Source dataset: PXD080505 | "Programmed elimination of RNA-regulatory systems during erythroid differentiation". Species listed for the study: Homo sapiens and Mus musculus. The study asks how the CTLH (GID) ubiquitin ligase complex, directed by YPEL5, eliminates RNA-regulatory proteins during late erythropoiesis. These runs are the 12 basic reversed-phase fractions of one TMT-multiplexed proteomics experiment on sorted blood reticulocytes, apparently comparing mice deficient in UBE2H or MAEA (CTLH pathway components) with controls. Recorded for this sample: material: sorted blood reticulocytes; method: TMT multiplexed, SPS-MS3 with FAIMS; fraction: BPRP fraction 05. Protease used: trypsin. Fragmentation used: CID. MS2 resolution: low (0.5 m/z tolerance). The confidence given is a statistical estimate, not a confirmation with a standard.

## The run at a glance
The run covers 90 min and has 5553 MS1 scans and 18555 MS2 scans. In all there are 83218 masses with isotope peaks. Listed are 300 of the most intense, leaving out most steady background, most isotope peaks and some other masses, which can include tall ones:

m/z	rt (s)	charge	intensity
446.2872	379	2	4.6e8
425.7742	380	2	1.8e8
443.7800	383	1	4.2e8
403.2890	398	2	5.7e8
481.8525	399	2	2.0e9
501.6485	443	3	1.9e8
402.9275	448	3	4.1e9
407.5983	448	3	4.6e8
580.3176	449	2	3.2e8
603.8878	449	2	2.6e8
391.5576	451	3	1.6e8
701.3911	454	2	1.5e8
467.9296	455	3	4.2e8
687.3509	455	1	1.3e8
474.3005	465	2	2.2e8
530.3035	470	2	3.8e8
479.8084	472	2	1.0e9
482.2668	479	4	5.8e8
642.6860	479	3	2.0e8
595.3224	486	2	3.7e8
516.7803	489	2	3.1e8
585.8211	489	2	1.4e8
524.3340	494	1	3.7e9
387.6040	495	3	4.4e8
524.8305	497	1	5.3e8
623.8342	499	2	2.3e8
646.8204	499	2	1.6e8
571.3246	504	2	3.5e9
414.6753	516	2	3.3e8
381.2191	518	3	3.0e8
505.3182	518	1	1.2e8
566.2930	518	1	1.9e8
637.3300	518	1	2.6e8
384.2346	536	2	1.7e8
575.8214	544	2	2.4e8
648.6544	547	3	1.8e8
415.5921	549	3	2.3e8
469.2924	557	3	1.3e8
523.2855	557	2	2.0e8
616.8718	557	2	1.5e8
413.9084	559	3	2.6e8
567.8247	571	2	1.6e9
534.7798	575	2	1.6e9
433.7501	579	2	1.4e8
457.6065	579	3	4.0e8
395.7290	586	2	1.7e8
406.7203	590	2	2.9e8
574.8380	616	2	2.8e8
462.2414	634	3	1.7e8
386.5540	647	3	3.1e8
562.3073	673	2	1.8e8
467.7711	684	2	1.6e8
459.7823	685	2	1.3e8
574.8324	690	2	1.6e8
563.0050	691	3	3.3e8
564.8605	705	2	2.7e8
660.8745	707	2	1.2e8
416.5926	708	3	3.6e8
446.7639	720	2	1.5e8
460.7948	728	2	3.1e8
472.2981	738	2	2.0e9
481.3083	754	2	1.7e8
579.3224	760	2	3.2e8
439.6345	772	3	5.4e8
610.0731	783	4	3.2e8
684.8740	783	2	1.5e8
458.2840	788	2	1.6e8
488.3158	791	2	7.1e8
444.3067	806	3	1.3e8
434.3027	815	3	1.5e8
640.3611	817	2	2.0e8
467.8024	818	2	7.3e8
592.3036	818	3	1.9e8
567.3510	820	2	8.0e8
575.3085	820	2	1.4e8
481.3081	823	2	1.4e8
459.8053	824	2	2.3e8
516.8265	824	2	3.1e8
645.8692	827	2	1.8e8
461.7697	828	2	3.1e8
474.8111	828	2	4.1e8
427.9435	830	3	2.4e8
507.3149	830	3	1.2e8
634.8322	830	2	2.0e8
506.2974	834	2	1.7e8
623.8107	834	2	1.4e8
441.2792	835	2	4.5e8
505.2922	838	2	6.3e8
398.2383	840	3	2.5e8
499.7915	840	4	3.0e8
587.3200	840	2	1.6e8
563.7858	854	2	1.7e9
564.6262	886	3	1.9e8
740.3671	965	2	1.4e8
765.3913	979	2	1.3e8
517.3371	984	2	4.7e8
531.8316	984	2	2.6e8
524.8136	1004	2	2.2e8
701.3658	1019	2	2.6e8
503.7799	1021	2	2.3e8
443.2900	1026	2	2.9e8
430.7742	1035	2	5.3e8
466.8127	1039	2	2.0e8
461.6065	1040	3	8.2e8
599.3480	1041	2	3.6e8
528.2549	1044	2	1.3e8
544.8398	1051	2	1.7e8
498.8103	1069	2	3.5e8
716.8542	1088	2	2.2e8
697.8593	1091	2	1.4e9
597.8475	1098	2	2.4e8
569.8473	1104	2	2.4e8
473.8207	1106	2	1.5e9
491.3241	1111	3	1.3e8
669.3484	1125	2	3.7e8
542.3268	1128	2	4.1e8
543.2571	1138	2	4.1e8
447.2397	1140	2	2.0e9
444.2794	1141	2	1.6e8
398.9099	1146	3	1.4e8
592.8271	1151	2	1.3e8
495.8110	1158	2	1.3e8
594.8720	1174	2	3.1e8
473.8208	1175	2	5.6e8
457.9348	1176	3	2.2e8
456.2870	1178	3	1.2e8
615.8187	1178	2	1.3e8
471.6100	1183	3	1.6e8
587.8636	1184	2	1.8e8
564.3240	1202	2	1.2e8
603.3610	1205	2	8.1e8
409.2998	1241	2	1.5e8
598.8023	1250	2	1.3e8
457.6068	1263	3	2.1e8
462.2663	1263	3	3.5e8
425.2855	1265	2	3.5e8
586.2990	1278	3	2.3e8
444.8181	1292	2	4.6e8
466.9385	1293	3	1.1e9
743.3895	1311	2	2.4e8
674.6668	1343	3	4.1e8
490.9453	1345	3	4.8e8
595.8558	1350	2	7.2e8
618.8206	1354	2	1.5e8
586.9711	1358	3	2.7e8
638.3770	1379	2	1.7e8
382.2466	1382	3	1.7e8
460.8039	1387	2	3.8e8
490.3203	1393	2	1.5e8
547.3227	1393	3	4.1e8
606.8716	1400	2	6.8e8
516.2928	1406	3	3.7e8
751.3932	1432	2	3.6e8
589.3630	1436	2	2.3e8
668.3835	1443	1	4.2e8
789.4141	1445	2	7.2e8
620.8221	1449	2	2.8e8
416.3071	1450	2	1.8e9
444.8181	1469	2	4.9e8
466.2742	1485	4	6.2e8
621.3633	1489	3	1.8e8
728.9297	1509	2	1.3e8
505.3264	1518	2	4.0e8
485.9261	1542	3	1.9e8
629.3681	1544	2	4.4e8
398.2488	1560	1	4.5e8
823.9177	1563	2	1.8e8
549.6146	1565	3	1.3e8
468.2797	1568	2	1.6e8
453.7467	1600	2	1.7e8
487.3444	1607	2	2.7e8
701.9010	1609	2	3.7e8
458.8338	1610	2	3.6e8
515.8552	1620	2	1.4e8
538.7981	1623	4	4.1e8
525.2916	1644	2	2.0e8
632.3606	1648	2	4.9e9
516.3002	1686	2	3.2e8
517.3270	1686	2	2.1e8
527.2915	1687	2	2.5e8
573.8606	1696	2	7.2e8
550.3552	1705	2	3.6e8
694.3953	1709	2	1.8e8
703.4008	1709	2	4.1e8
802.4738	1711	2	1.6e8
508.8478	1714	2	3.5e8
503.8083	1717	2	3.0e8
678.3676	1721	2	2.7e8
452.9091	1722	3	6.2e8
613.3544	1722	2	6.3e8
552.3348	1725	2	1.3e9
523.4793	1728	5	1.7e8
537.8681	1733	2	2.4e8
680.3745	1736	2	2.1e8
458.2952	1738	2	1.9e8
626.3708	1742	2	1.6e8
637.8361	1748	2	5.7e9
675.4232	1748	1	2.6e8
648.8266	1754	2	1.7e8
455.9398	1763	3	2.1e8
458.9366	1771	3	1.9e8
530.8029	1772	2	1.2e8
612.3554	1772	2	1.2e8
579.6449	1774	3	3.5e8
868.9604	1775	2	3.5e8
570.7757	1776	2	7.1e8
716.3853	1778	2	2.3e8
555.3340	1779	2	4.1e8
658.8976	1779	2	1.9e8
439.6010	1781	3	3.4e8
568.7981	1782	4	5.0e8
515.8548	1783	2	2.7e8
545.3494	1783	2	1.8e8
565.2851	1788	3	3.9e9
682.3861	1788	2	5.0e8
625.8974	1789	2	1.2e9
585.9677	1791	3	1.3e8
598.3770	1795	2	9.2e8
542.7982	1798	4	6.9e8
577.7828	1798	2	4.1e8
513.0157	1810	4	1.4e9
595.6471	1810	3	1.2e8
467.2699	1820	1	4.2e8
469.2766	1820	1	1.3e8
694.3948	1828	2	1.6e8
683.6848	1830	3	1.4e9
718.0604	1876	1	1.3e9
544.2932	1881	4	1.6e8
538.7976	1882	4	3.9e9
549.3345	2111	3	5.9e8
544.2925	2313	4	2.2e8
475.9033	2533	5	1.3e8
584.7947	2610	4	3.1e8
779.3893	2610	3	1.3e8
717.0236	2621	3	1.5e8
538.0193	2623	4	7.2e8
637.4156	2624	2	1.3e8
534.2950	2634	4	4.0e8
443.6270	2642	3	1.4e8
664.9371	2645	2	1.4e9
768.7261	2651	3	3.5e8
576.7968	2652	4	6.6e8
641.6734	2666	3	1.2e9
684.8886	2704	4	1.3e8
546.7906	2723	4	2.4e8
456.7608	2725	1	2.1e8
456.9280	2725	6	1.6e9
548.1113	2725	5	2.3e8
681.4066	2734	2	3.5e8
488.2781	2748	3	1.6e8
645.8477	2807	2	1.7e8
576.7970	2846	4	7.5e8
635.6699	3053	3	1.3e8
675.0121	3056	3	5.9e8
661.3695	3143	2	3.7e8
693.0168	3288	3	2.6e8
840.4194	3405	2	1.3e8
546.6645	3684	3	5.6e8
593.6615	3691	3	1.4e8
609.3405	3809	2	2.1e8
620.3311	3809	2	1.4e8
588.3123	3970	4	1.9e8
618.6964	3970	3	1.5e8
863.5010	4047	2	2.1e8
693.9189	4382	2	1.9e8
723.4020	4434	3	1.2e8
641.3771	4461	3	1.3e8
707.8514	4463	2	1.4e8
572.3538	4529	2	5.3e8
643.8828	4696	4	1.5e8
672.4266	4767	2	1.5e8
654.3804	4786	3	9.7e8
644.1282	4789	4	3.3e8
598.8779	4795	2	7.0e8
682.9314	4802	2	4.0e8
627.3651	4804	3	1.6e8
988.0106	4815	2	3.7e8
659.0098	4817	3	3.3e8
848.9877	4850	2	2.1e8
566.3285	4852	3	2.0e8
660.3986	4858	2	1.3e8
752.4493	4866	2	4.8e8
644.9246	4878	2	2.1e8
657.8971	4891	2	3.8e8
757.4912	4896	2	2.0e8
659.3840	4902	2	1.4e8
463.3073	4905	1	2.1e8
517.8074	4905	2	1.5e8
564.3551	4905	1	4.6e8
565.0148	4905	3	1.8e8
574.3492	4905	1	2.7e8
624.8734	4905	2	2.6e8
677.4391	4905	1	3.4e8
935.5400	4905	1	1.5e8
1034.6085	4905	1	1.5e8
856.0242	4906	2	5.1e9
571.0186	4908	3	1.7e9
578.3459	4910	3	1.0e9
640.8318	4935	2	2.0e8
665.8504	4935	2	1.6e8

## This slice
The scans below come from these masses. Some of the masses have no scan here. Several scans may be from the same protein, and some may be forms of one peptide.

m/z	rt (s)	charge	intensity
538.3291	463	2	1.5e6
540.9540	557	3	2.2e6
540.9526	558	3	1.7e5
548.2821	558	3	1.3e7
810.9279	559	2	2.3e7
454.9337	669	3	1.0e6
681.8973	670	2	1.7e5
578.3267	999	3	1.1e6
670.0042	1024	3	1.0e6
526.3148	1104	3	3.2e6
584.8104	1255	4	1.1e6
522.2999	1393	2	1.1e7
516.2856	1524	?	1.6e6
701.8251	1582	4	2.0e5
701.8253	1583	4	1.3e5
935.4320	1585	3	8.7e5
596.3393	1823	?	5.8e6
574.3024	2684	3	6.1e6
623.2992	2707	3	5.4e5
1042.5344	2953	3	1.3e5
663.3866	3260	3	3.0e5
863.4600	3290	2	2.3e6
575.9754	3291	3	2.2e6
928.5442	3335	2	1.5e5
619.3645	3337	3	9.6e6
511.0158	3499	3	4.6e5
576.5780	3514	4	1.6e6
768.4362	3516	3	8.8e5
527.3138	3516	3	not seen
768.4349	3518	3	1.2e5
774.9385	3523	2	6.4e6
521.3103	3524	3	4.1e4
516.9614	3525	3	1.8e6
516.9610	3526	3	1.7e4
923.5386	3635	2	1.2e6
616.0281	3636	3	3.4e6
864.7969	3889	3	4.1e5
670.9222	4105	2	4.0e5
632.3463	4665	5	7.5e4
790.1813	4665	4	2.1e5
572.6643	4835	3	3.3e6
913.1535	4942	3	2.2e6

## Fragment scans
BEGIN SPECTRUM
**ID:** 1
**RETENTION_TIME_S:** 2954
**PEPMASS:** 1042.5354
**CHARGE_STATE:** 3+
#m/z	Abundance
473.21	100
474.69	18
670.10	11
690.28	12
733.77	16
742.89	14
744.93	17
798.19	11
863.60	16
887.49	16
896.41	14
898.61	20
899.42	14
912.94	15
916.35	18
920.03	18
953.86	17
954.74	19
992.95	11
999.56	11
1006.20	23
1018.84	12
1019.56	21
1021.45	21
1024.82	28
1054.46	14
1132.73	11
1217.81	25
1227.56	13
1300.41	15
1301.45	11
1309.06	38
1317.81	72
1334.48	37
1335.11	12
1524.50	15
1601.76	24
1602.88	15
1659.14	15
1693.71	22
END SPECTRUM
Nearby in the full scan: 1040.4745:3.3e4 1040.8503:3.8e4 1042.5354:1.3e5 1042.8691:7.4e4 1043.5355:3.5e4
Proposed peptide: (tmt)-TASISSSPSEGTPAVGSYGC(cam)TPQSLPK(tmt) selected as M+1 - 90%
Peak labels: 473.21 is y2, 690.28 is y10^2+, 733.77 is y11^2+, 742.89 is b14-H2O^2+, 863.60 is b7, 896.41 is y15^2+, 898.61 is y6, 899.42 is y6 isotope, 954.74 is b18^2+, 999.56 is y7, 1019.56 is a9, 1054.46 is b20-H2O^2+, 1317.81 is b25-H2O^2+, 1334.48 is b12, 1601.76 is b15, 1602.88 is b15 isotope, 1693.71 is y14

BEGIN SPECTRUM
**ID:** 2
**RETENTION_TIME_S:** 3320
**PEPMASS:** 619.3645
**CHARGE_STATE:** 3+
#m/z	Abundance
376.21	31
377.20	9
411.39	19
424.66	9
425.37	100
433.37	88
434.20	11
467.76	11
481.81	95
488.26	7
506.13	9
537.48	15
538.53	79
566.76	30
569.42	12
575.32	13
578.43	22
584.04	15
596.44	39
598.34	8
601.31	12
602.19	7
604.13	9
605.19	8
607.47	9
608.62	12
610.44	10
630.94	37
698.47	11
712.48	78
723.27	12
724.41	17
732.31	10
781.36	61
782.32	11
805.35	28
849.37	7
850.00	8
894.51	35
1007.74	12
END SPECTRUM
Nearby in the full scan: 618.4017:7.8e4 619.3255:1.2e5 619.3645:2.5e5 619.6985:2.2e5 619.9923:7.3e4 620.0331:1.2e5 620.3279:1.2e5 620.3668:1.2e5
Proposed peptide: (tmt)-GQSPLHILGQYGK(tmt) - 99%
Peak labels: 376.21 is y1, 377.20 is y1 isotope, 425.37 is b6^2+, 433.37 is y2, 434.20 is y2 isotope, 481.81 is b7^2+, 538.53 is b8^2+, 566.76 is b9^2+, 578.43 is y3-H2O, 596.44 is y3, 630.94 is b10^2+, 712.48 is b5 or b11^2+, 724.41 is y4, 781.36 is y5, 782.32 is y5 isotope, 849.37 is b6, 894.51 is y6, 1007.74 is y7

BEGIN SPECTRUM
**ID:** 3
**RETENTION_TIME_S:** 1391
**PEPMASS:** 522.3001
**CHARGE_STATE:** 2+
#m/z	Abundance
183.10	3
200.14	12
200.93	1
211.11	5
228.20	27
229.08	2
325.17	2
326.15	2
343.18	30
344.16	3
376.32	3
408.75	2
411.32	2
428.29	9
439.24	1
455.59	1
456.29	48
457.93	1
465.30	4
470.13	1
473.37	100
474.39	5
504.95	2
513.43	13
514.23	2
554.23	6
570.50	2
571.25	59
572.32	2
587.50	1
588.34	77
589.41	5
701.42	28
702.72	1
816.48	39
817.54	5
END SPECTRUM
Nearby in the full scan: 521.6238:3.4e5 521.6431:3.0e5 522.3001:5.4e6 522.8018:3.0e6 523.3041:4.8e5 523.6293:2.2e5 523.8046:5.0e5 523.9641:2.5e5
Proposed peptide: NLDIDPK(tmt) - 99%
Peak labels: 200.14 is a2, 211.11 is b2-NH3, 228.20 is b2, 325.17 is b3-H2O, 343.18 is b3, 376.32 is y1, 428.29 is a4, 439.24 is b4-NH3, 456.29 is b4, 465.30 is y6^2+, 473.37 is y2, 474.39 is y2 isotope, 513.43 is p-H2O^2+, 554.23 is b5-NH3, 570.50 is y3-H2O, 571.25 is b5, 572.32 is b5 isotope, 588.34 is y3, 589.41 is y3 isotope, 701.42 is y4, 816.48 is y5, 817.54 is y5 isotope

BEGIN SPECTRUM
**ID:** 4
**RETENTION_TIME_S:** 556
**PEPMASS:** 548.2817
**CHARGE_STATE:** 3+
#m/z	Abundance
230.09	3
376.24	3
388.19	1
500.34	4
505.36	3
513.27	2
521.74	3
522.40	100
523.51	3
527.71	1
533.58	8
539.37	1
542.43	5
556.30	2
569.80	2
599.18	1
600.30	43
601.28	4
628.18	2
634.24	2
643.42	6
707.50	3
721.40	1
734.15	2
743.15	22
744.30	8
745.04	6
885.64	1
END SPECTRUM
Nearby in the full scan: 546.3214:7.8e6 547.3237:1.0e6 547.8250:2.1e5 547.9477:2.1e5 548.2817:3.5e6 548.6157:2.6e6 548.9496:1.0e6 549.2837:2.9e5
Proposed peptide: (tmt)-GTPDTGAASEEK(tmt) and a sodium ion in place of a proton (+21.982 Da), position not fixed by the fragments - 90%
Peak labels: 376.24 is y1, 388.19 is b2, 505.36 is y2, 513.27 is y8-H2O^2+, 522.40 is y8^2+, 542.43 is p-H2O^3+, 569.80 is b10^2+, 600.30 is b4, 601.28 is b4 isotope, 743.15 is y4, 744.30 is y4 isotope

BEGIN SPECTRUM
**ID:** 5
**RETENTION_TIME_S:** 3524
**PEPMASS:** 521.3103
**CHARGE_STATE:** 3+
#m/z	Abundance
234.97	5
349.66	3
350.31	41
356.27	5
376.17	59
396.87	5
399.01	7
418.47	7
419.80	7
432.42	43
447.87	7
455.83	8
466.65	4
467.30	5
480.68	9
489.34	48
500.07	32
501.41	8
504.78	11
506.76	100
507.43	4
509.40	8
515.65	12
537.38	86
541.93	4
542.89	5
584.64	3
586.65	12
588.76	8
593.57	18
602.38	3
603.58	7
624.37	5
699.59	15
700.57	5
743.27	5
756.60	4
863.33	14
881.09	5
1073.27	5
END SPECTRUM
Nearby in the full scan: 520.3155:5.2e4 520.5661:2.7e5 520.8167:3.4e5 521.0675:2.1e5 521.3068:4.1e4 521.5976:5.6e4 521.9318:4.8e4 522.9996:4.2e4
Proposed peptide: (tmt)-MQYAT(-h2o)GPLLK(tmt) - 75%
Peak labels: 350.31 is y4^2+, 376.17 is y1, 432.42 is b6^2+, 455.83 is y7^2+, 480.68 is b7^2+, 489.34 is y2, 515.65 is p-H2O^3+, 537.38 is y8^2+ or b8^2+, 593.57 is b9^2+, 602.38 is y3, 624.37 is a3, 699.59 is y4, 700.57 is y4 isotope, 756.60 is y5, 863.33 is b6

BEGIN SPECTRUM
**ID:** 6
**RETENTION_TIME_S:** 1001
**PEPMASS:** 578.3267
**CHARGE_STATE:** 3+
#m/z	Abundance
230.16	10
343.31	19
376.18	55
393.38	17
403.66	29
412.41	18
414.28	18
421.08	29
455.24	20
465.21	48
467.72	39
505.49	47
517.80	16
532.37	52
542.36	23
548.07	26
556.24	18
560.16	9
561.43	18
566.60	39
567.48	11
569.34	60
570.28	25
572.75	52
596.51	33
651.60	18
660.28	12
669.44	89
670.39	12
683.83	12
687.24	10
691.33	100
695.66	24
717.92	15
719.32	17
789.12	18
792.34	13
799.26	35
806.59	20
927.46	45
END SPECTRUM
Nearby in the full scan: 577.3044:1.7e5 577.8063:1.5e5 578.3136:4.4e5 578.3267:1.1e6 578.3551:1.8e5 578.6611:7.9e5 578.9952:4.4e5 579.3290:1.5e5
Proposed peptide: (tmt)-LQVVHQEQQAAPR - 99%
Peak labels: 343.31 is b1 or y3, 414.28 is y4, 455.24 is y8-H2O^2+, 467.72 is b6^2+, 532.37 is b7^2+, 542.36 is y5, 596.51 is b8^2+, 651.60 is b9-H2O^2+ or b4-H2O, 660.28 is b9^2+, 669.44 is b4, 806.59 is b5, 927.46 is y8

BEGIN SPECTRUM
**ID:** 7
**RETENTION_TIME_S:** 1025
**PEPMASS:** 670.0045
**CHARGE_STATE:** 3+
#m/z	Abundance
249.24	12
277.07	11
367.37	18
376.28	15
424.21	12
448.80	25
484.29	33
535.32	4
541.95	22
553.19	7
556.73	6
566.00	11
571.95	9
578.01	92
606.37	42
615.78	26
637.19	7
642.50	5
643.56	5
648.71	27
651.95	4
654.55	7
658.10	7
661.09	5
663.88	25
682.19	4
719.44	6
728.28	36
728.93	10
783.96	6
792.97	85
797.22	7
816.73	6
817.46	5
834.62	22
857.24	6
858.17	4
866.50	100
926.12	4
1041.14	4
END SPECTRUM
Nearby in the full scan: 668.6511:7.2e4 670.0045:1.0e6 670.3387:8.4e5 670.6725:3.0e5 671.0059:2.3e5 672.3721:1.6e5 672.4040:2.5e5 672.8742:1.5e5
Proposed peptide: YLM(ox)EEDEDAYK(tmt)K(tmt) - 99%
Peak labels: 249.24 is a2, 277.07 is b2, 367.37 is y2^2+, 376.28 is y1, 424.21 is b3, 448.80 is y3^2+, 484.29 is y4^2+, 541.95 is y5^2+, 553.19 is b4, 556.73 is b9^2+, 578.01 is y10^3+, 606.37 is y6^2+, 615.78 is y11^3+, 663.88 is y7^2+, 682.19 is b5, 719.44 is y8-H2O^2+, 728.28 is y8^2+, 783.96 is y9-H2O^2+, 792.97 is y9^2+, 797.22 is b6, 816.73 is b11^2+, 866.50 is y10^2+

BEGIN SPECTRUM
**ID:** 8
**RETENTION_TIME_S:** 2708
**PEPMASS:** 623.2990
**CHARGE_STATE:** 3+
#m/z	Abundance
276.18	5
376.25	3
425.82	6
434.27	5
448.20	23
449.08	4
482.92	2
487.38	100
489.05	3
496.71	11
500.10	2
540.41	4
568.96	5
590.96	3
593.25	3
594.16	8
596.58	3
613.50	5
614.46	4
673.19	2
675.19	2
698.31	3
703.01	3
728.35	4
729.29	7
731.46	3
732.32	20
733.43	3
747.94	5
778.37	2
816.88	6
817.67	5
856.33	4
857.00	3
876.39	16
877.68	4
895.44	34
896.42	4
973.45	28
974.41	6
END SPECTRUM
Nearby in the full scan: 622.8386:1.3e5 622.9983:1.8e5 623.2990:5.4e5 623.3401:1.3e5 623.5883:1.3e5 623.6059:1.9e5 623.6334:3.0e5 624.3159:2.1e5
Proposed peptide: (tmt)-FPSGNYPPC(cam)LDDTR - 90%
Peak labels: 276.18 is y2, 448.20 is b6^2+, 487.38 is y8^2+, 496.71 is b7^2+, 568.96 is y9^2+, 732.32 is b5, 733.43 is b5 isotope, 876.39 is y7, 895.44 is b6, 896.42 is b6 isotope, 973.45 is y8, 974.41 is y8 isotope

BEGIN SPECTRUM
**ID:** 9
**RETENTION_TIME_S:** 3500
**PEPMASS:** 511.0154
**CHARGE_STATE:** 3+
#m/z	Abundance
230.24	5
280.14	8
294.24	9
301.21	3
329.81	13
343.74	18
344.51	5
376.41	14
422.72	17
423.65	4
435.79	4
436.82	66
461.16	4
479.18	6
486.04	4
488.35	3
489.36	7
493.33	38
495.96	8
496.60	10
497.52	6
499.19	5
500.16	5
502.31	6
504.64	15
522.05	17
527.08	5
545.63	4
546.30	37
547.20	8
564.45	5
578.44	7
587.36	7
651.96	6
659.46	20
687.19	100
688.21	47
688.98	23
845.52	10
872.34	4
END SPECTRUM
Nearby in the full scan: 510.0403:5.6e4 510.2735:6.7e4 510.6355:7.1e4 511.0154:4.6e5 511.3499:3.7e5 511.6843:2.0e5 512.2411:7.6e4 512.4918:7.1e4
Proposed peptide: (tmt)-K(tmt)VWIGIK(tmt) - 99%
Peak labels: 294.24 is b1^2+, 343.74 is b2^2+, 376.41 is y1, 436.82 is b3^2+, 489.36 is y2, 493.33 is b4^2+, 522.05 is b5^2+, 546.30 is y3, 547.20 is y3 isotope, 578.44 is b6^2+, 587.36 is b1, 659.46 is y4, 845.52 is y5

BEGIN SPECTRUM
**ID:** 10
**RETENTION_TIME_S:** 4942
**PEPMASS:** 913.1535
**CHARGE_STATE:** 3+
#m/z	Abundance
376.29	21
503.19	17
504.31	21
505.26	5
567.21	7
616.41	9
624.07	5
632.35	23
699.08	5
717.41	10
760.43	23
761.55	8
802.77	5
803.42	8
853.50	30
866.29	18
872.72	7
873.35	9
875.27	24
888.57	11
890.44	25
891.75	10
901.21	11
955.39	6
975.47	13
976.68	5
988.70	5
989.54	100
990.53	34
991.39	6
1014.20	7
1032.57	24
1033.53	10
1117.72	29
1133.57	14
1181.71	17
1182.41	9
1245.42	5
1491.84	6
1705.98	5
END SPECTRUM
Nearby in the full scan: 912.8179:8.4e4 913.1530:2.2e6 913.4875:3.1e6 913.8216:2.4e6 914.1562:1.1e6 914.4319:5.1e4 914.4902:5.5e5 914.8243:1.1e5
Proposed peptide: (tmt)-EDVFGLVPFEEITGSQQQQK(tmt) - 99%
Peak labels: 376.29 is y1, 504.31 is y2, 505.26 is y2 isotope, 567.21 is y8^2+, 624.07 is y9^2+, 632.35 is y3, 760.43 is y4, 761.55 is y4 isotope, 803.42 is b12^2+, 853.50 is b13^2+, 875.27 is y13^2+, 888.57 is y5, 890.44 is b6, 975.47 is y6, 989.54 is b7 or b16^2+, 1032.57 is y7, 1033.53 is y7 isotope, 1117.72 is b18^2+, 1133.57 is y8, 1181.71 is b19^2+, 1491.84 is b11, 1705.98 is b13

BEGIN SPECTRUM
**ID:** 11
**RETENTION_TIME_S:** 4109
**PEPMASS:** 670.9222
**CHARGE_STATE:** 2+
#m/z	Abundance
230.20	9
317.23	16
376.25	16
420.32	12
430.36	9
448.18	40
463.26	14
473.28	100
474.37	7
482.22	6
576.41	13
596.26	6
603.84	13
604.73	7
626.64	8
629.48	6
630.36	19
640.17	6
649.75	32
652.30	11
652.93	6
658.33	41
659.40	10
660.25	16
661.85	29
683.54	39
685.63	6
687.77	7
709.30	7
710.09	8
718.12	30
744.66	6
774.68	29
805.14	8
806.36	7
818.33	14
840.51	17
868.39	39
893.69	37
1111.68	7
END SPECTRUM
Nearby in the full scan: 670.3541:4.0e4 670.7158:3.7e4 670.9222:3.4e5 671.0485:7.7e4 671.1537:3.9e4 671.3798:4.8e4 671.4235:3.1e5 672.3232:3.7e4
Proposed peptide: (tmt)-SMPIPIPK(tmt) - 98%
Peak labels: 317.23 is b1, 376.25 is y1, 420.32 is a2, 448.18 is b2, 473.28 is y2, 474.37 is y2 isotope, 630.36 is a4, 658.33 is b4, 659.40 is b4 isotope, 661.85 is p-H2O^2+, 683.54 is y4, 840.51 is a6, 868.39 is b6, 893.69 is y6

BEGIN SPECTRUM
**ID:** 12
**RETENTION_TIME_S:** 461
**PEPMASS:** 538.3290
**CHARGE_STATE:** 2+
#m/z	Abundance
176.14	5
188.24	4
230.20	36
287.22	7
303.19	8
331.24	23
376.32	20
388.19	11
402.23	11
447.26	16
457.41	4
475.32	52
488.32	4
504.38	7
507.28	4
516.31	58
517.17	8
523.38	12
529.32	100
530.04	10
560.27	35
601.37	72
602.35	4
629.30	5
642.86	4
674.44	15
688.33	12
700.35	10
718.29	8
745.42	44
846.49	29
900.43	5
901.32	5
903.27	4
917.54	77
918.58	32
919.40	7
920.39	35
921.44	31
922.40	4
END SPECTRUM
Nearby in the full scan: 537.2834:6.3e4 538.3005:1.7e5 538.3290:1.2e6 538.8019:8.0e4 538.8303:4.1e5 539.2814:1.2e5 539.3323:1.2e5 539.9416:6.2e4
Proposed peptide: (tmt)-TGSPGAK(tmt) - 99%
Peak labels: 303.19 is a1, 331.24 is b1, 376.32 is y1, 388.19 is b2, 447.26 is y2 or a3, 475.32 is b3, 504.38 is y3, 529.32 is p-H2O^2+, 601.37 is y4, 602.35 is y4 isotope, 629.30 is b5, 688.33 is y5, 700.35 is b6, 745.42 is y6

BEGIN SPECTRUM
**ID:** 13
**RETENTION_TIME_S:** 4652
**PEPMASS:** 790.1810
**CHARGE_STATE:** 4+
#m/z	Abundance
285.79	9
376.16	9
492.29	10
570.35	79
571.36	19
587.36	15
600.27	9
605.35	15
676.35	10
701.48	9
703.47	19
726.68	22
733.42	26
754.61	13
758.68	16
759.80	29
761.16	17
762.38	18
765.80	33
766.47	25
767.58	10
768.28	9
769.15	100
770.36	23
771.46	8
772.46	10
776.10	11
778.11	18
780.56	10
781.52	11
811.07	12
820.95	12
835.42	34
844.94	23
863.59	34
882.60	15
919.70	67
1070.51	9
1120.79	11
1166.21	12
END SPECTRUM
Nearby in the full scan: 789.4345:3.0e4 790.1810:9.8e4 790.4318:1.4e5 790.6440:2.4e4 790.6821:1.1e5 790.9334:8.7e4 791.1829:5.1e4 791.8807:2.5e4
Proposed peptide: (tmt)-ASSTTELPPEYLTSPLSQQSQLPPK(tmt) - 90%
Peak labels: 285.79 is y3^2+, 376.16 is y1, 570.35 is y3, 571.36 is y3 isotope, 726.68 is y11^2+, 759.80 is b12^2+, 820.95 is y13^2+, 844.94 is b14-H2O^2+, 919.70 is b7

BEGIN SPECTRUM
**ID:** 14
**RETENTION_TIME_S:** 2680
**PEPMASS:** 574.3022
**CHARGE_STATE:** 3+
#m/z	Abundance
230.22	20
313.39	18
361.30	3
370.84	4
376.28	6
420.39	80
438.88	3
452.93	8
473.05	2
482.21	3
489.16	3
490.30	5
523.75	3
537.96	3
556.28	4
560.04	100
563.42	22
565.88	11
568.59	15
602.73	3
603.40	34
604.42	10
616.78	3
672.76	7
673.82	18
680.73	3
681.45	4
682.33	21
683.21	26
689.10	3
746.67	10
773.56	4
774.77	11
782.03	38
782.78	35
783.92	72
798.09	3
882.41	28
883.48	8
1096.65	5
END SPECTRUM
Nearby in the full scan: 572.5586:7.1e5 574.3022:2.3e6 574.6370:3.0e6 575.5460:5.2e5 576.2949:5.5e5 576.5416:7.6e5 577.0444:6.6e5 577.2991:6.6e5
Proposed peptide: (tmt)-MQTYEVDLNK(tmt) + a sodium ion in place of a proton (+21.982 Da) (site open) - 90%
Peak labels: 361.30 is b1, 370.84 is y4^2+, 376.28 is y1, 420.39 is y5^2+, 482.21 is b6-H2O^2+, 489.16 is b2, 490.30 is y2, 560.04 is b7^2+, 568.59 is p-H2O^3+, 603.40 is y3, 604.42 is y3 isotope, 680.73 is y9^2+, 882.41 is b5, 883.48 is b5 isotope

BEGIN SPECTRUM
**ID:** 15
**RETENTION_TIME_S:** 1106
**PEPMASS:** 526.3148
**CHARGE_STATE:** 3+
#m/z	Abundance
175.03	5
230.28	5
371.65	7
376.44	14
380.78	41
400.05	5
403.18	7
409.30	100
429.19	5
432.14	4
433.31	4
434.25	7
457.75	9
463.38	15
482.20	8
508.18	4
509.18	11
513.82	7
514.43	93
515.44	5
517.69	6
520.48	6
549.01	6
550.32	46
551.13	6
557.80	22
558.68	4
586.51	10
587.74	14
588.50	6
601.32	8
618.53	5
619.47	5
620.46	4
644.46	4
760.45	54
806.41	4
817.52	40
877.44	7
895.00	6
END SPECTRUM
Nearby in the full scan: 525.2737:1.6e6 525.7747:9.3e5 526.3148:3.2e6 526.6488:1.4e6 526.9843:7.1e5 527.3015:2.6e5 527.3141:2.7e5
Proposed peptide: SSDIK(tmt)PGLSSK(tmt) - 99%
Peak labels: 175.03 is b2, 376.44 is y1, 380.78 is b5^2+, 403.18 is b4, 409.30 is y6^2+, 429.19 is b6^2+, 457.75 is b7^2+, 463.38 is y2, 514.43 is b8^2+, 550.32 is y3, 551.13 is y3 isotope, 557.80 is b9^2+, 587.74 is y7^2+, 601.32 is b10^2+, 644.46 is y8^2+, 760.45 is b5, 817.52 is y6

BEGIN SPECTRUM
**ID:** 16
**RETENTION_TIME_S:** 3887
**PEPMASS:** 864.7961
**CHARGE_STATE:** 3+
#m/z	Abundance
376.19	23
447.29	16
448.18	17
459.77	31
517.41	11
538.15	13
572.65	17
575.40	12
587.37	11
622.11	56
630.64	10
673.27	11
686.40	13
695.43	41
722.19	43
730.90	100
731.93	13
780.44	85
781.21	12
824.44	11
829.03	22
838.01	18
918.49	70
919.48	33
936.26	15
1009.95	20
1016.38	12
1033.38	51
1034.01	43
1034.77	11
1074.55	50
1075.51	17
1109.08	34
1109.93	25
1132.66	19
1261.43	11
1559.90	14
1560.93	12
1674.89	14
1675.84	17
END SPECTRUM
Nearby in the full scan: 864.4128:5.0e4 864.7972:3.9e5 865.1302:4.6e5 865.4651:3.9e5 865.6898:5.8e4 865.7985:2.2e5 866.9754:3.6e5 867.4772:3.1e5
Proposed peptide: (tmt)-AM(ox)PQSGTGVSVEAVDPVFQAK(tmt) - 99%
Peak labels: 376.19 is y1, 447.29 is y2, 448.18 is b2, 459.77 is y6^2+ or b7^2+, 517.41 is y7^2+ or a3, 575.40 is y3, 622.11 is b11-H2O^2+, 630.64 is b11^2+, 673.27 is b4, 686.40 is b12-H2O^2+, 695.43 is b12^2+, 722.19 is y4 or b13-H2O^2+, 730.90 is b13^2+, 780.44 is b14^2+, 829.03 is b15-H2O^2+ or y14-H2O^2+, 838.01 is y14^2+ or b15^2+, 918.49 is y6 or b7, 936.26 is b17^2+, 1009.95 is b18^2+, 1033.38 is y7, 1074.55 is b9, 1075.51 is b9 isotope, 1109.08 is b20^2+, 1132.66 is y8, 1559.90 is b14, 1560.93 is b14 isotope, 1674.89 is y14 or b15

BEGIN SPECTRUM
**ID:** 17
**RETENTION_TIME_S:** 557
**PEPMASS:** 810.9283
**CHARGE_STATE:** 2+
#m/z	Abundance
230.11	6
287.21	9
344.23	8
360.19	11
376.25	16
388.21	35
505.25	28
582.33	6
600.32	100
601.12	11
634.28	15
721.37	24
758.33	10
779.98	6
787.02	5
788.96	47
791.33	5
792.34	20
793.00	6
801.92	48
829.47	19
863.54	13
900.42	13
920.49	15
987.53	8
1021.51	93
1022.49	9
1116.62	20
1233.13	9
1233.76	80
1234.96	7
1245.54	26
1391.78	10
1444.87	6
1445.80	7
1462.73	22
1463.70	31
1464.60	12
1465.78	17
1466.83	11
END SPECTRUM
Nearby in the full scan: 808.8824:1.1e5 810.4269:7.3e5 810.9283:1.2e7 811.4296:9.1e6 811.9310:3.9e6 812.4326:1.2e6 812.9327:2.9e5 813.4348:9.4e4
Relative to scan 4, the neutral mass is about 21.98 Da lighter. Recurring here: that scan's b2, b4, y1 and y2. Shifted by that mass: that scan's y4 to 721.37.
Proposed peptide: (tmt)-GTPDTGAASEEK(tmt) - 99%
Peak labels: 287.21 is b1, 360.19 is a2, 376.25 is y1, 388.21 is b2, 505.25 is y2, 582.33 is b4-H2O, 600.32 is b4, 601.12 is b4 isotope, 634.28 is y3, 721.37 is y4, 758.33 is b6, 792.34 is y5, 801.92 is p-H2O^2+, 829.47 is b7, 863.54 is y6, 900.42 is b8, 920.49 is y7, 987.53 is b9, 1021.51 is y8, 1022.49 is y8 isotope, 1116.62 is b10, 1233.76 is y10, 1245.54 is b11

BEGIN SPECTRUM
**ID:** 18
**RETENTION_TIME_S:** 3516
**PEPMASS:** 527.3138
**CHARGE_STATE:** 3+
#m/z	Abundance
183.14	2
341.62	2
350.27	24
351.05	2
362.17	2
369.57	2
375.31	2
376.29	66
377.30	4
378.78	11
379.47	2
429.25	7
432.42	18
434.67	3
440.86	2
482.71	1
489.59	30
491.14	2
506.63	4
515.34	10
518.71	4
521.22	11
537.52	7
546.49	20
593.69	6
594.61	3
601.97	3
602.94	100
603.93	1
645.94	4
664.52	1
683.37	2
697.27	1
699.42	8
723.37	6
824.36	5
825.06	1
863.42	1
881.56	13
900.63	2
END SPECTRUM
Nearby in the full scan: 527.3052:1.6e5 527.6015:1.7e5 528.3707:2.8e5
Proposed peptide: (tmt)-MQYATGPLLK(tmt) - 99%
Peak labels: 350.27 is y4^2+, 376.29 is y1, 377.30 is y1 isotope, 378.78 is y5^2+, 429.25 is y6^2+, 432.42 is b6-H2O^2+, 489.59 is y2 or b7^2+, 546.49 is y8^2+ or b8^2+, 602.94 is b9^2+, 699.42 is y4, 723.37 is b4, 824.36 is b5, 881.56 is b6

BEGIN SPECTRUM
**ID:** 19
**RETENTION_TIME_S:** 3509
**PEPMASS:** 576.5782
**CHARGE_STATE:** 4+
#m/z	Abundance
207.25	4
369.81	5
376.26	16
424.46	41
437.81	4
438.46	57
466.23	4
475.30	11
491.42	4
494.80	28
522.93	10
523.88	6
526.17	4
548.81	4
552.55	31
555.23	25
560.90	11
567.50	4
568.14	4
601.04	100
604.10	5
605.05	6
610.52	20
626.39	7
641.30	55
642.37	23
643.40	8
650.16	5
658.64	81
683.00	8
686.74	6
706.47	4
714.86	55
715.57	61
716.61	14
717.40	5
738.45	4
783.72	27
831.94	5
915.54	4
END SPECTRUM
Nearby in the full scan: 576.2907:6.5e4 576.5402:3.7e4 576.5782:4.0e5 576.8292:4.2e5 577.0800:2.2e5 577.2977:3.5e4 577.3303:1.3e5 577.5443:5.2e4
Proposed peptide: (tmt)-TYFPHLDLRPGSSQVK(tmt) - 99%
Peak labels: 376.26 is y1, 438.46 is b5^2+, 475.30 is y2, 494.80 is b6^2+, 522.93 is y12^3+, 552.55 is b7^2+, 555.23 is y13^3+, 601.04 is y9^2+, 610.52 is b14^3+, 641.30 is b3, 642.37 is b3 isotope, 658.64 is y10^2+ or y15^3+, 714.86 is y11^2+, 738.45 is b4, 783.72 is y12^2+, 831.94 is y13^2+

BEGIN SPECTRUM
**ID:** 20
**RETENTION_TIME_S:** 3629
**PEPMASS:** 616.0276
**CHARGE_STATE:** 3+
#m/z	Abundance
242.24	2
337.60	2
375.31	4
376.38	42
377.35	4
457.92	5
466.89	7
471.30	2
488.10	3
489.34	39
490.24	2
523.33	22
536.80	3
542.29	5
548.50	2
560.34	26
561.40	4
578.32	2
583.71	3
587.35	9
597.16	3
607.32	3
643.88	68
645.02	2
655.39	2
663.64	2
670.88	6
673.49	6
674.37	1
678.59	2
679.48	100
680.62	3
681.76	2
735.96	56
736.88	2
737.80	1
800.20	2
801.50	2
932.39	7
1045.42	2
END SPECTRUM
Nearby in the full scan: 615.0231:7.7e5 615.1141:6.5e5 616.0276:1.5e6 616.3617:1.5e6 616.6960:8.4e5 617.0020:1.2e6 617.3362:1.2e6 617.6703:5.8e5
Proposed peptide: (tmt)-TQDGETALQLAIK(tmt) - 99%
Peak labels: 376.38 is y1, 377.35 is y1 isotope, 466.89 is b7^2+, 489.34 is y2, 490.24 is y2 isotope, 523.33 is b8^2+, 542.29 is y3-H2O, 560.34 is y3, 561.40 is y3 isotope, 587.35 is b9^2+, 643.88 is b10^2+, 673.49 is y4, 674.37 is y4 isotope, 679.48 is b11^2+, 735.96 is b12^2+, 801.50 is y5, 932.39 is b7, 1045.42 is b8

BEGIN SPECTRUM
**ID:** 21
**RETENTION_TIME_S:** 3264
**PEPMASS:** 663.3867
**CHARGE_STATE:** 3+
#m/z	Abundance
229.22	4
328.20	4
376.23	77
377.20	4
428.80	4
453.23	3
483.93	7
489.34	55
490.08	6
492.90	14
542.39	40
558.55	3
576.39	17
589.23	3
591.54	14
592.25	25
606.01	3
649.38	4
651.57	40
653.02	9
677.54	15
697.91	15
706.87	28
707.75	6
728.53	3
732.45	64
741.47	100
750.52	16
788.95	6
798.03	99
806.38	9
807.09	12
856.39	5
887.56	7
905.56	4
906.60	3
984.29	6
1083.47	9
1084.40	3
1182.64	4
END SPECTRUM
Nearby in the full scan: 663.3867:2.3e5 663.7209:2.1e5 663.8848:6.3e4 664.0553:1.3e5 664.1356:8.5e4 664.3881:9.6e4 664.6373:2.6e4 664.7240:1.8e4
Proposed peptide: (tmt)-VLN(deam)GNQQVVETSLK(tmt) - 80%; alternatively (tmt)-VLNGN(deam)QQVVETSLK(tmt) - 15%
Peak labels, assuming the first: 376.23 is y1, 377.20 is y1 isotope, 453.23 is y6^2+, 483.93 is b7-H2O^2+, 489.34 is y2, 492.90 is b7^2+, 542.39 is b8^2+, 576.39 is y3, 592.25 is b9^2+, 677.54 is y4, 697.91 is b11-H2O^2+, 706.87 is b11^2+, 728.53 is b5, 741.47 is b12-H2O^2+, 750.52 is b12^2+, 798.03 is b13-H2O^2+, 806.38 is y5, 807.09 is b13^2+, 856.39 is b6, 887.56 is y6-H2O, 905.56 is y6, 1083.47 is b8, 1084.40 is b8 isotope, 1182.64 is b9

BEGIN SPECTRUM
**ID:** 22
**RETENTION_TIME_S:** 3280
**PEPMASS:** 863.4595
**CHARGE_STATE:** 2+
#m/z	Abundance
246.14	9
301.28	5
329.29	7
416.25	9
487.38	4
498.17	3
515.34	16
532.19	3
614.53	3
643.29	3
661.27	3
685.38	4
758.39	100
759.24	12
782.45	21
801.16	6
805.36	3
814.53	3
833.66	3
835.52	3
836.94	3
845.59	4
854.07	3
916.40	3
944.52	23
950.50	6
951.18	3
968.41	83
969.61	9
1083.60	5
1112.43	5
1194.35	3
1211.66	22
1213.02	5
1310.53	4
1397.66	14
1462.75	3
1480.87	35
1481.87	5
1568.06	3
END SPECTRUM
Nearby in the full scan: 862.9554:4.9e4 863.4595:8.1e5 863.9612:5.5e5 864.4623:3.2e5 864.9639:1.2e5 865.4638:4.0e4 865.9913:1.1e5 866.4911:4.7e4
Proposed peptide: (tmt)-VSVQDWPAVGPDAR - 99%
Peak labels: 246.14 is y2, 301.28 is a1, 329.29 is b1, 416.25 is b2, 487.38 is a3, 498.17 is y5-NH3, 515.34 is b3 or y5, 643.29 is b4, 685.38 is y7, 758.39 is b5, 759.24 is b5 isotope, 782.45 is y8, 916.40 is a6, 944.52 is b6, 950.50 is y9-H2O, 968.41 is y9, 969.61 is y9 isotope, 1083.60 is y10, 1211.66 is b9 or y11, 1310.53 is y12, 1397.66 is y13, 1462.75 is b12-H2O, 1480.87 is b12, 1481.87 is b12 isotope

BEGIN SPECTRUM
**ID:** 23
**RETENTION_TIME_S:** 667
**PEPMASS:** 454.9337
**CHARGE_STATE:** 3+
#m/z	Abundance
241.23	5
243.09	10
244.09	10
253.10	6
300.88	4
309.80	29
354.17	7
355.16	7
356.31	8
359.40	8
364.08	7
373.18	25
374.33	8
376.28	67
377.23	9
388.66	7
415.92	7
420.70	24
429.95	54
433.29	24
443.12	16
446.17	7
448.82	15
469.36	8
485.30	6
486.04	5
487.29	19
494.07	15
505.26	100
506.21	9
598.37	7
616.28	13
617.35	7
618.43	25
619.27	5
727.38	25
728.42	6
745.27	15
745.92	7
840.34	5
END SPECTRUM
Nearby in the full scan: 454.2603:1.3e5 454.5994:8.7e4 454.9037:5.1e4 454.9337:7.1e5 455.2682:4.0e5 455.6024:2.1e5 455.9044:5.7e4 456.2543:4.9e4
Proposed peptide: EK(tmt)EELEK(tmt) - 98%
Peak labels: 244.09 is b2^2+, 253.10 is y2^2+, 309.80 is y3^2+, 373.18 is b4^2+, 376.28 is y1, 377.23 is y1 isotope, 420.70 is b5-H2O^2+, 429.95 is b5^2+, 469.36 is b2-H2O, 485.30 is b6-H2O^2+, 487.29 is b2, 494.07 is b6^2+, 505.26 is y2, 506.21 is y2 isotope, 598.37 is b3-H2O, 616.28 is b3, 618.43 is y3, 619.27 is y3 isotope, 727.38 is b4-H2O, 728.42 is b4-H2O isotope, 745.27 is b4, 840.34 is b5-H2O

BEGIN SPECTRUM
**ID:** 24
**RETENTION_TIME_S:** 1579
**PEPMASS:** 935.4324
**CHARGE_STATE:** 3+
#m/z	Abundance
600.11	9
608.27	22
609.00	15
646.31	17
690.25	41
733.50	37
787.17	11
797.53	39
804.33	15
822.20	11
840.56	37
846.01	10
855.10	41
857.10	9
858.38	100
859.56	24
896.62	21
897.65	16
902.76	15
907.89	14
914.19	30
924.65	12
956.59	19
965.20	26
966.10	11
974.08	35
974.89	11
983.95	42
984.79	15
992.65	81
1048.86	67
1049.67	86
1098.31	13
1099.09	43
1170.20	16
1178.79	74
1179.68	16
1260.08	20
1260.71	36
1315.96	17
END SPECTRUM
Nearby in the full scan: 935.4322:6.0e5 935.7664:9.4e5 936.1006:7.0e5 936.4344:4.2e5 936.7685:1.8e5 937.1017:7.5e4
Proposed peptide: NGNYC(cam)VLQM(ox)DQSYK(tmt)PDENEVR - 99%
Peak labels: 608.27 is y8^2+, 646.31 is y5, 690.25 is b6-H2O or y9^2+, 733.50 is y10^2+, 797.53 is y11^2+, 804.33 is b7-NH3, 840.56 is y18^3+, 846.01 is y12-H2O^2+, 855.10 is y12^2+, 858.38 is y7, 859.56 is y7 isotope, 965.20 is b14-H2O^2+, 974.08 is b14^2+, 992.65 is y14^2+, 1048.86 is y15^2+, 1178.79 is y17^2+, 1260.08 is y18^2+, 1315.96 is b20^2+

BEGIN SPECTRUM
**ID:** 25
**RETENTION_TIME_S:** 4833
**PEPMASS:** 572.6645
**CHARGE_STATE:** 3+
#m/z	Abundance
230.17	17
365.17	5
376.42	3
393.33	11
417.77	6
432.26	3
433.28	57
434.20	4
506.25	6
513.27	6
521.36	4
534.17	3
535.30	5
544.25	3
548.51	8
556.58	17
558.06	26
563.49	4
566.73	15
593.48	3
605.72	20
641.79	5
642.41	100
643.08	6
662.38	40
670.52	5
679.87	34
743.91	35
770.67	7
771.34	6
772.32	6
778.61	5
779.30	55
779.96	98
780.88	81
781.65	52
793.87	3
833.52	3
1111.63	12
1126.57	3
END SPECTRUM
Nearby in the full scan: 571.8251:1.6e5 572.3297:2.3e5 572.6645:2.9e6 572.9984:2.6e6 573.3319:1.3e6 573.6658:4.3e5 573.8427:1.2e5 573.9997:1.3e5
Proposed peptide: (tmt)-YIVPMLTVDGK(tmt), carrying a sodium ion in place of a proton (+21.982 Da) at an undetermined site - 45%; alternatively (tmt)-YIVPMITVDGK(tmt), carrying a sodium ion in place of a proton (+21.982 Da) at an undetermined site - 45%
Peak labels, assuming the first: 365.17 is a1, 376.42 is y1, 393.33 is b1, 433.28 is y2, 434.20 is y2 isotope, 506.25 is b2, 556.58 is y8^2+, 566.73 is p-H2O^3+, 605.72 is y9^2+ or b3, 642.41 is b9^2+, 662.38 is y10^2+, 770.67 is y5, 833.52 is b5, 1111.63 is y8

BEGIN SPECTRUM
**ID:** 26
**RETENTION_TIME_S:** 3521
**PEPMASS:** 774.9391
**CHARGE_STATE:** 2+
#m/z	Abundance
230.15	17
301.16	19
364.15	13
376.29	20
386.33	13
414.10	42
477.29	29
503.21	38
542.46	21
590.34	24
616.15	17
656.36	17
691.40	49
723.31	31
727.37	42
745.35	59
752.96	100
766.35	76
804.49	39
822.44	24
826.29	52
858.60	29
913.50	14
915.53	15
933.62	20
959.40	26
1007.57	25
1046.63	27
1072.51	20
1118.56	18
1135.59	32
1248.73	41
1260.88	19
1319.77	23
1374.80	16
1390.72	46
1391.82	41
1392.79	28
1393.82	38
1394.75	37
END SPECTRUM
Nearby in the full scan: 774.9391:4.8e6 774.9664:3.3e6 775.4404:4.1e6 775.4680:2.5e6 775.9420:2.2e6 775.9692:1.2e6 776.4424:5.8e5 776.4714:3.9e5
Proposed peptide: (tmt)-ALQNAVSTFVNR - 99%
Peak labels: 301.16 is b1, 386.33 is a2, 414.10 is b2, 542.46 is b3, 656.36 is b4, 723.31 is y6, 727.37 is b5, 822.44 is y7, 826.29 is b6, 913.50 is b7, 1007.57 is y9, 1118.56 is y10-NH3, 1135.59 is y10, 1248.73 is y11, 1260.88 is b10, 1374.80 is b11

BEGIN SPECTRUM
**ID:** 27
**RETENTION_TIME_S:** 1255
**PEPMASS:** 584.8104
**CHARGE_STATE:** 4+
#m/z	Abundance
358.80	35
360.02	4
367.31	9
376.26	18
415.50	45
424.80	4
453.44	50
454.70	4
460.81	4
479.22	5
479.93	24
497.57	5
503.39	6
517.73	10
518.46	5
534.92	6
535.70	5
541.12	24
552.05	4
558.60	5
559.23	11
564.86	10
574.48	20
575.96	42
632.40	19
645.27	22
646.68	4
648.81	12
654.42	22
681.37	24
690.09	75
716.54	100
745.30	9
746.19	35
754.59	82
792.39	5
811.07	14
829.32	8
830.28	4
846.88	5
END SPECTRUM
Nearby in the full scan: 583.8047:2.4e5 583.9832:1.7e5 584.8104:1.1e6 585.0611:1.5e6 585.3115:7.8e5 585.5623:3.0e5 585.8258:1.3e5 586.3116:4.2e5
Proposed peptide: (tmt)-GDTAAALEDDNEGDK(tmt)K(tmt) - 99%
Peak labels: 367.31 is y2^2+, 376.26 is y1, 415.50 is b7^2+, 424.80 is y3^2+, 453.44 is y4^2+, 479.93 is b8^2+, 503.39 is b3, 541.12 is y10^3+, 564.86 is y11^3+, 574.48 is b4, 632.40 is y7^2+, 645.27 is b5, 690.09 is y8^2+, 716.54 is b12^2+ or b6, 745.30 is b13^2+ or y9-H2O^2+, 754.59 is y9^2+, 811.07 is y10^2+, 829.32 is b7, 830.28 is b7 isotope

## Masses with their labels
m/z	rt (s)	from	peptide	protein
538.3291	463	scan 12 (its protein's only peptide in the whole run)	(tmt)-TGSPGAK(tmt)	Ifi35 (rests on one peptide)
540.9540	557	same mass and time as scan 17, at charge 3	(tmt)-GTPDTGAASEEK(tmt)	Eif5b
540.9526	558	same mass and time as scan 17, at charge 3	(tmt)-GTPDTGAASEEK(tmt)	Eif5b
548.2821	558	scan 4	(tmt)-GTPDTGAASEEK(tmt) and a sodium ion in place of a proton (+21.982 Da), position not fixed by the fragments	Eif5b
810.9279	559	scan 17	(tmt)-GTPDTGAASEEK(tmt)	Eif5b
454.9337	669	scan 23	EK(tmt)EELEK(tmt)	Eif5b (or a close relative)
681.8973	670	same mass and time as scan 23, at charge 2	EK(tmt)EELEK(tmt)	Eif5b (or a close relative)
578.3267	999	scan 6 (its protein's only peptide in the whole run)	(tmt)-LQVVHQEQQAAPR	Dcp1b (rests on one peptide)
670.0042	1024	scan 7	YLM(ox)EEDEDAYK(tmt)K(tmt)	Rpl5
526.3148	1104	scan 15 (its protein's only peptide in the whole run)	SSDIK(tmt)PGLSSK(tmt)	Nufip2 (rests on one peptide)
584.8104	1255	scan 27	(tmt)-GDTAAALEDDNEGDK(tmt)K(tmt)	Eif5b
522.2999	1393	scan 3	NLDIDPK(tmt)	Larp1
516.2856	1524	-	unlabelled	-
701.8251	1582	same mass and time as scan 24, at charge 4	NGNYC(cam)VLQM(ox)DQSYK(tmt)PDENEVR	Atic
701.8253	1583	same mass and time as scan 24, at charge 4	NGNYC(cam)VLQM(ox)DQSYK(tmt)PDENEVR	Atic
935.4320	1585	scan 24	NGNYC(cam)VLQM(ox)DQSYK(tmt)PDENEVR	Atic
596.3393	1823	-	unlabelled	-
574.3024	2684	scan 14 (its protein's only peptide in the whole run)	(tmt)-MQTYEVDLNK(tmt) with a sodium ion in place of a proton (+21.982 Da); the site is not settled	Sdhb (rests on one peptide)
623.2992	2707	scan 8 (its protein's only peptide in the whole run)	(tmt)-FPSGNYPPC(cam)LDDTR	Lancl1 (rests on one peptide)
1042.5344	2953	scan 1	(tmt)-TASISSSPSEGTPAVGSYGC(cam)TPQSLPK(tmt) selected as M+1	Larp1
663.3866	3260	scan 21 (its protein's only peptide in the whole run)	(tmt)-VLN(deam)GNQQVVETSLK(tmt) (site uncertain)	Nufip2 (rests on one peptide)
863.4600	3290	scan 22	(tmt)-VSVQDWPAVGPDAR	Bmp2k
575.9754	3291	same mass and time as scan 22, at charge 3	(tmt)-VSVQDWPAVGPDAR	Bmp2k
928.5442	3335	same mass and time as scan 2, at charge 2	(tmt)-GQSPLHILGQYGK(tmt)	Ankfy1
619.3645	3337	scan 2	(tmt)-GQSPLHILGQYGK(tmt)	Ankfy1
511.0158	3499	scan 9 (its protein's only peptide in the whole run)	(tmt)-K(tmt)VWIGIK(tmt)	Nsf (rests on one peptide)
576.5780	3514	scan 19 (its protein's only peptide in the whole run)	(tmt)-TYFPHLDLRPGSSQVK(tmt)	Hbq1b (rests on one peptide)
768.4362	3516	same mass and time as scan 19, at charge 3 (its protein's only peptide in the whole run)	(tmt)-TYFPHLDLRPGSSQVK(tmt)	Hbq1b (rests on one peptide)
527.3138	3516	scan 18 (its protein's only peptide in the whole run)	(tmt)-MQYATGPLLK(tmt)	Selenot (rests on one peptide)
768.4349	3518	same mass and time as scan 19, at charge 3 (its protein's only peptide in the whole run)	(tmt)-TYFPHLDLRPGSSQVK(tmt)	Hbq1b (rests on one peptide)
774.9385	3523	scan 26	(tmt)-ALQNAVSTFVNR	Hgs
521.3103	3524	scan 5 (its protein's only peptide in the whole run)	(tmt)-MQYAT(-h2o)GPLLK(tmt) (uncertain)	Selenot, if the peptide is right (rests on one peptide)
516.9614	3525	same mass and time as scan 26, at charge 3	(tmt)-ALQNAVSTFVNR	Hgs
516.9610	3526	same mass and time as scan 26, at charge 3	(tmt)-ALQNAVSTFVNR	Hgs
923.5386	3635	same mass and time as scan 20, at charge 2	(tmt)-TQDGETALQLAIK(tmt)	Ankfy1
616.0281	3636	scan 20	(tmt)-TQDGETALQLAIK(tmt)	Ankfy1
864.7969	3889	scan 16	(tmt)-AM(ox)PQSGTGVSVEAVDPVFQAK(tmt)	Psmd14
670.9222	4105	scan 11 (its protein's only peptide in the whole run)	(tmt)-SMPIPIPK(tmt)	Sarg (rests on one peptide)
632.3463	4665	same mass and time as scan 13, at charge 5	(tmt)-ASSTTELPPEYLTSPLSQQSQLPPK(tmt)	Hgs
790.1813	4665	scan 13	(tmt)-ASSTTELPPEYLTSPLSQQSQLPPK(tmt)	Hgs
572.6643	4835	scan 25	(tmt)-YIVPMLTVDGK(tmt) with a sodium ion in place of a proton (+21.982 Da); the site is not settled (I or L uncertain)	Akr1a1
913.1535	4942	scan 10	(tmt)-EDVFGLVPFEEITGSQQQQK(tmt)	Bmp2k

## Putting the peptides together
- Scans 1 and 3: 2 peptides of La-related protein 1 (Larp1, Q6ZQ58). These scans cover residues 822-848 and 981-987 of its 1072 residues.
- Scans 2 and 20: 2 peptides of Rabankyrin-5 (Ankfy1, Q810B6). These scans cover residues 652-664 and 1006-1018 of its 1169 residues.
- Scans 4, 17, 23 and 27: 3 peptides of Eukaryotic translation initiation factor 5B (Eif5b, Q05D44). These scans cover residues 256-262 and 286-313 of its 1216 residues. 1 of the peptides could also come from a close relative.
- Scans 10 and 22: 2 peptides of BMP-2-inducible protein kinase (Bmp2k, Q91Z96). These scans cover residues 887-900 and 931-950 of its 1138 residues.
- Scans 13 and 26: 2 peptides of Hepatocyte growth factor-regulated tyrosine kinase substrate (Hgs, Q99LI8). These scans cover residues 227-251 and 409-420 of its 775 residues.
- Scans 15 and 21: 2 peptides of FMR1-interacting protein NUFIP2 (Nufip2, Q5F2E7). These scans cover residues 124-137 and 303-313 of its 692 residues.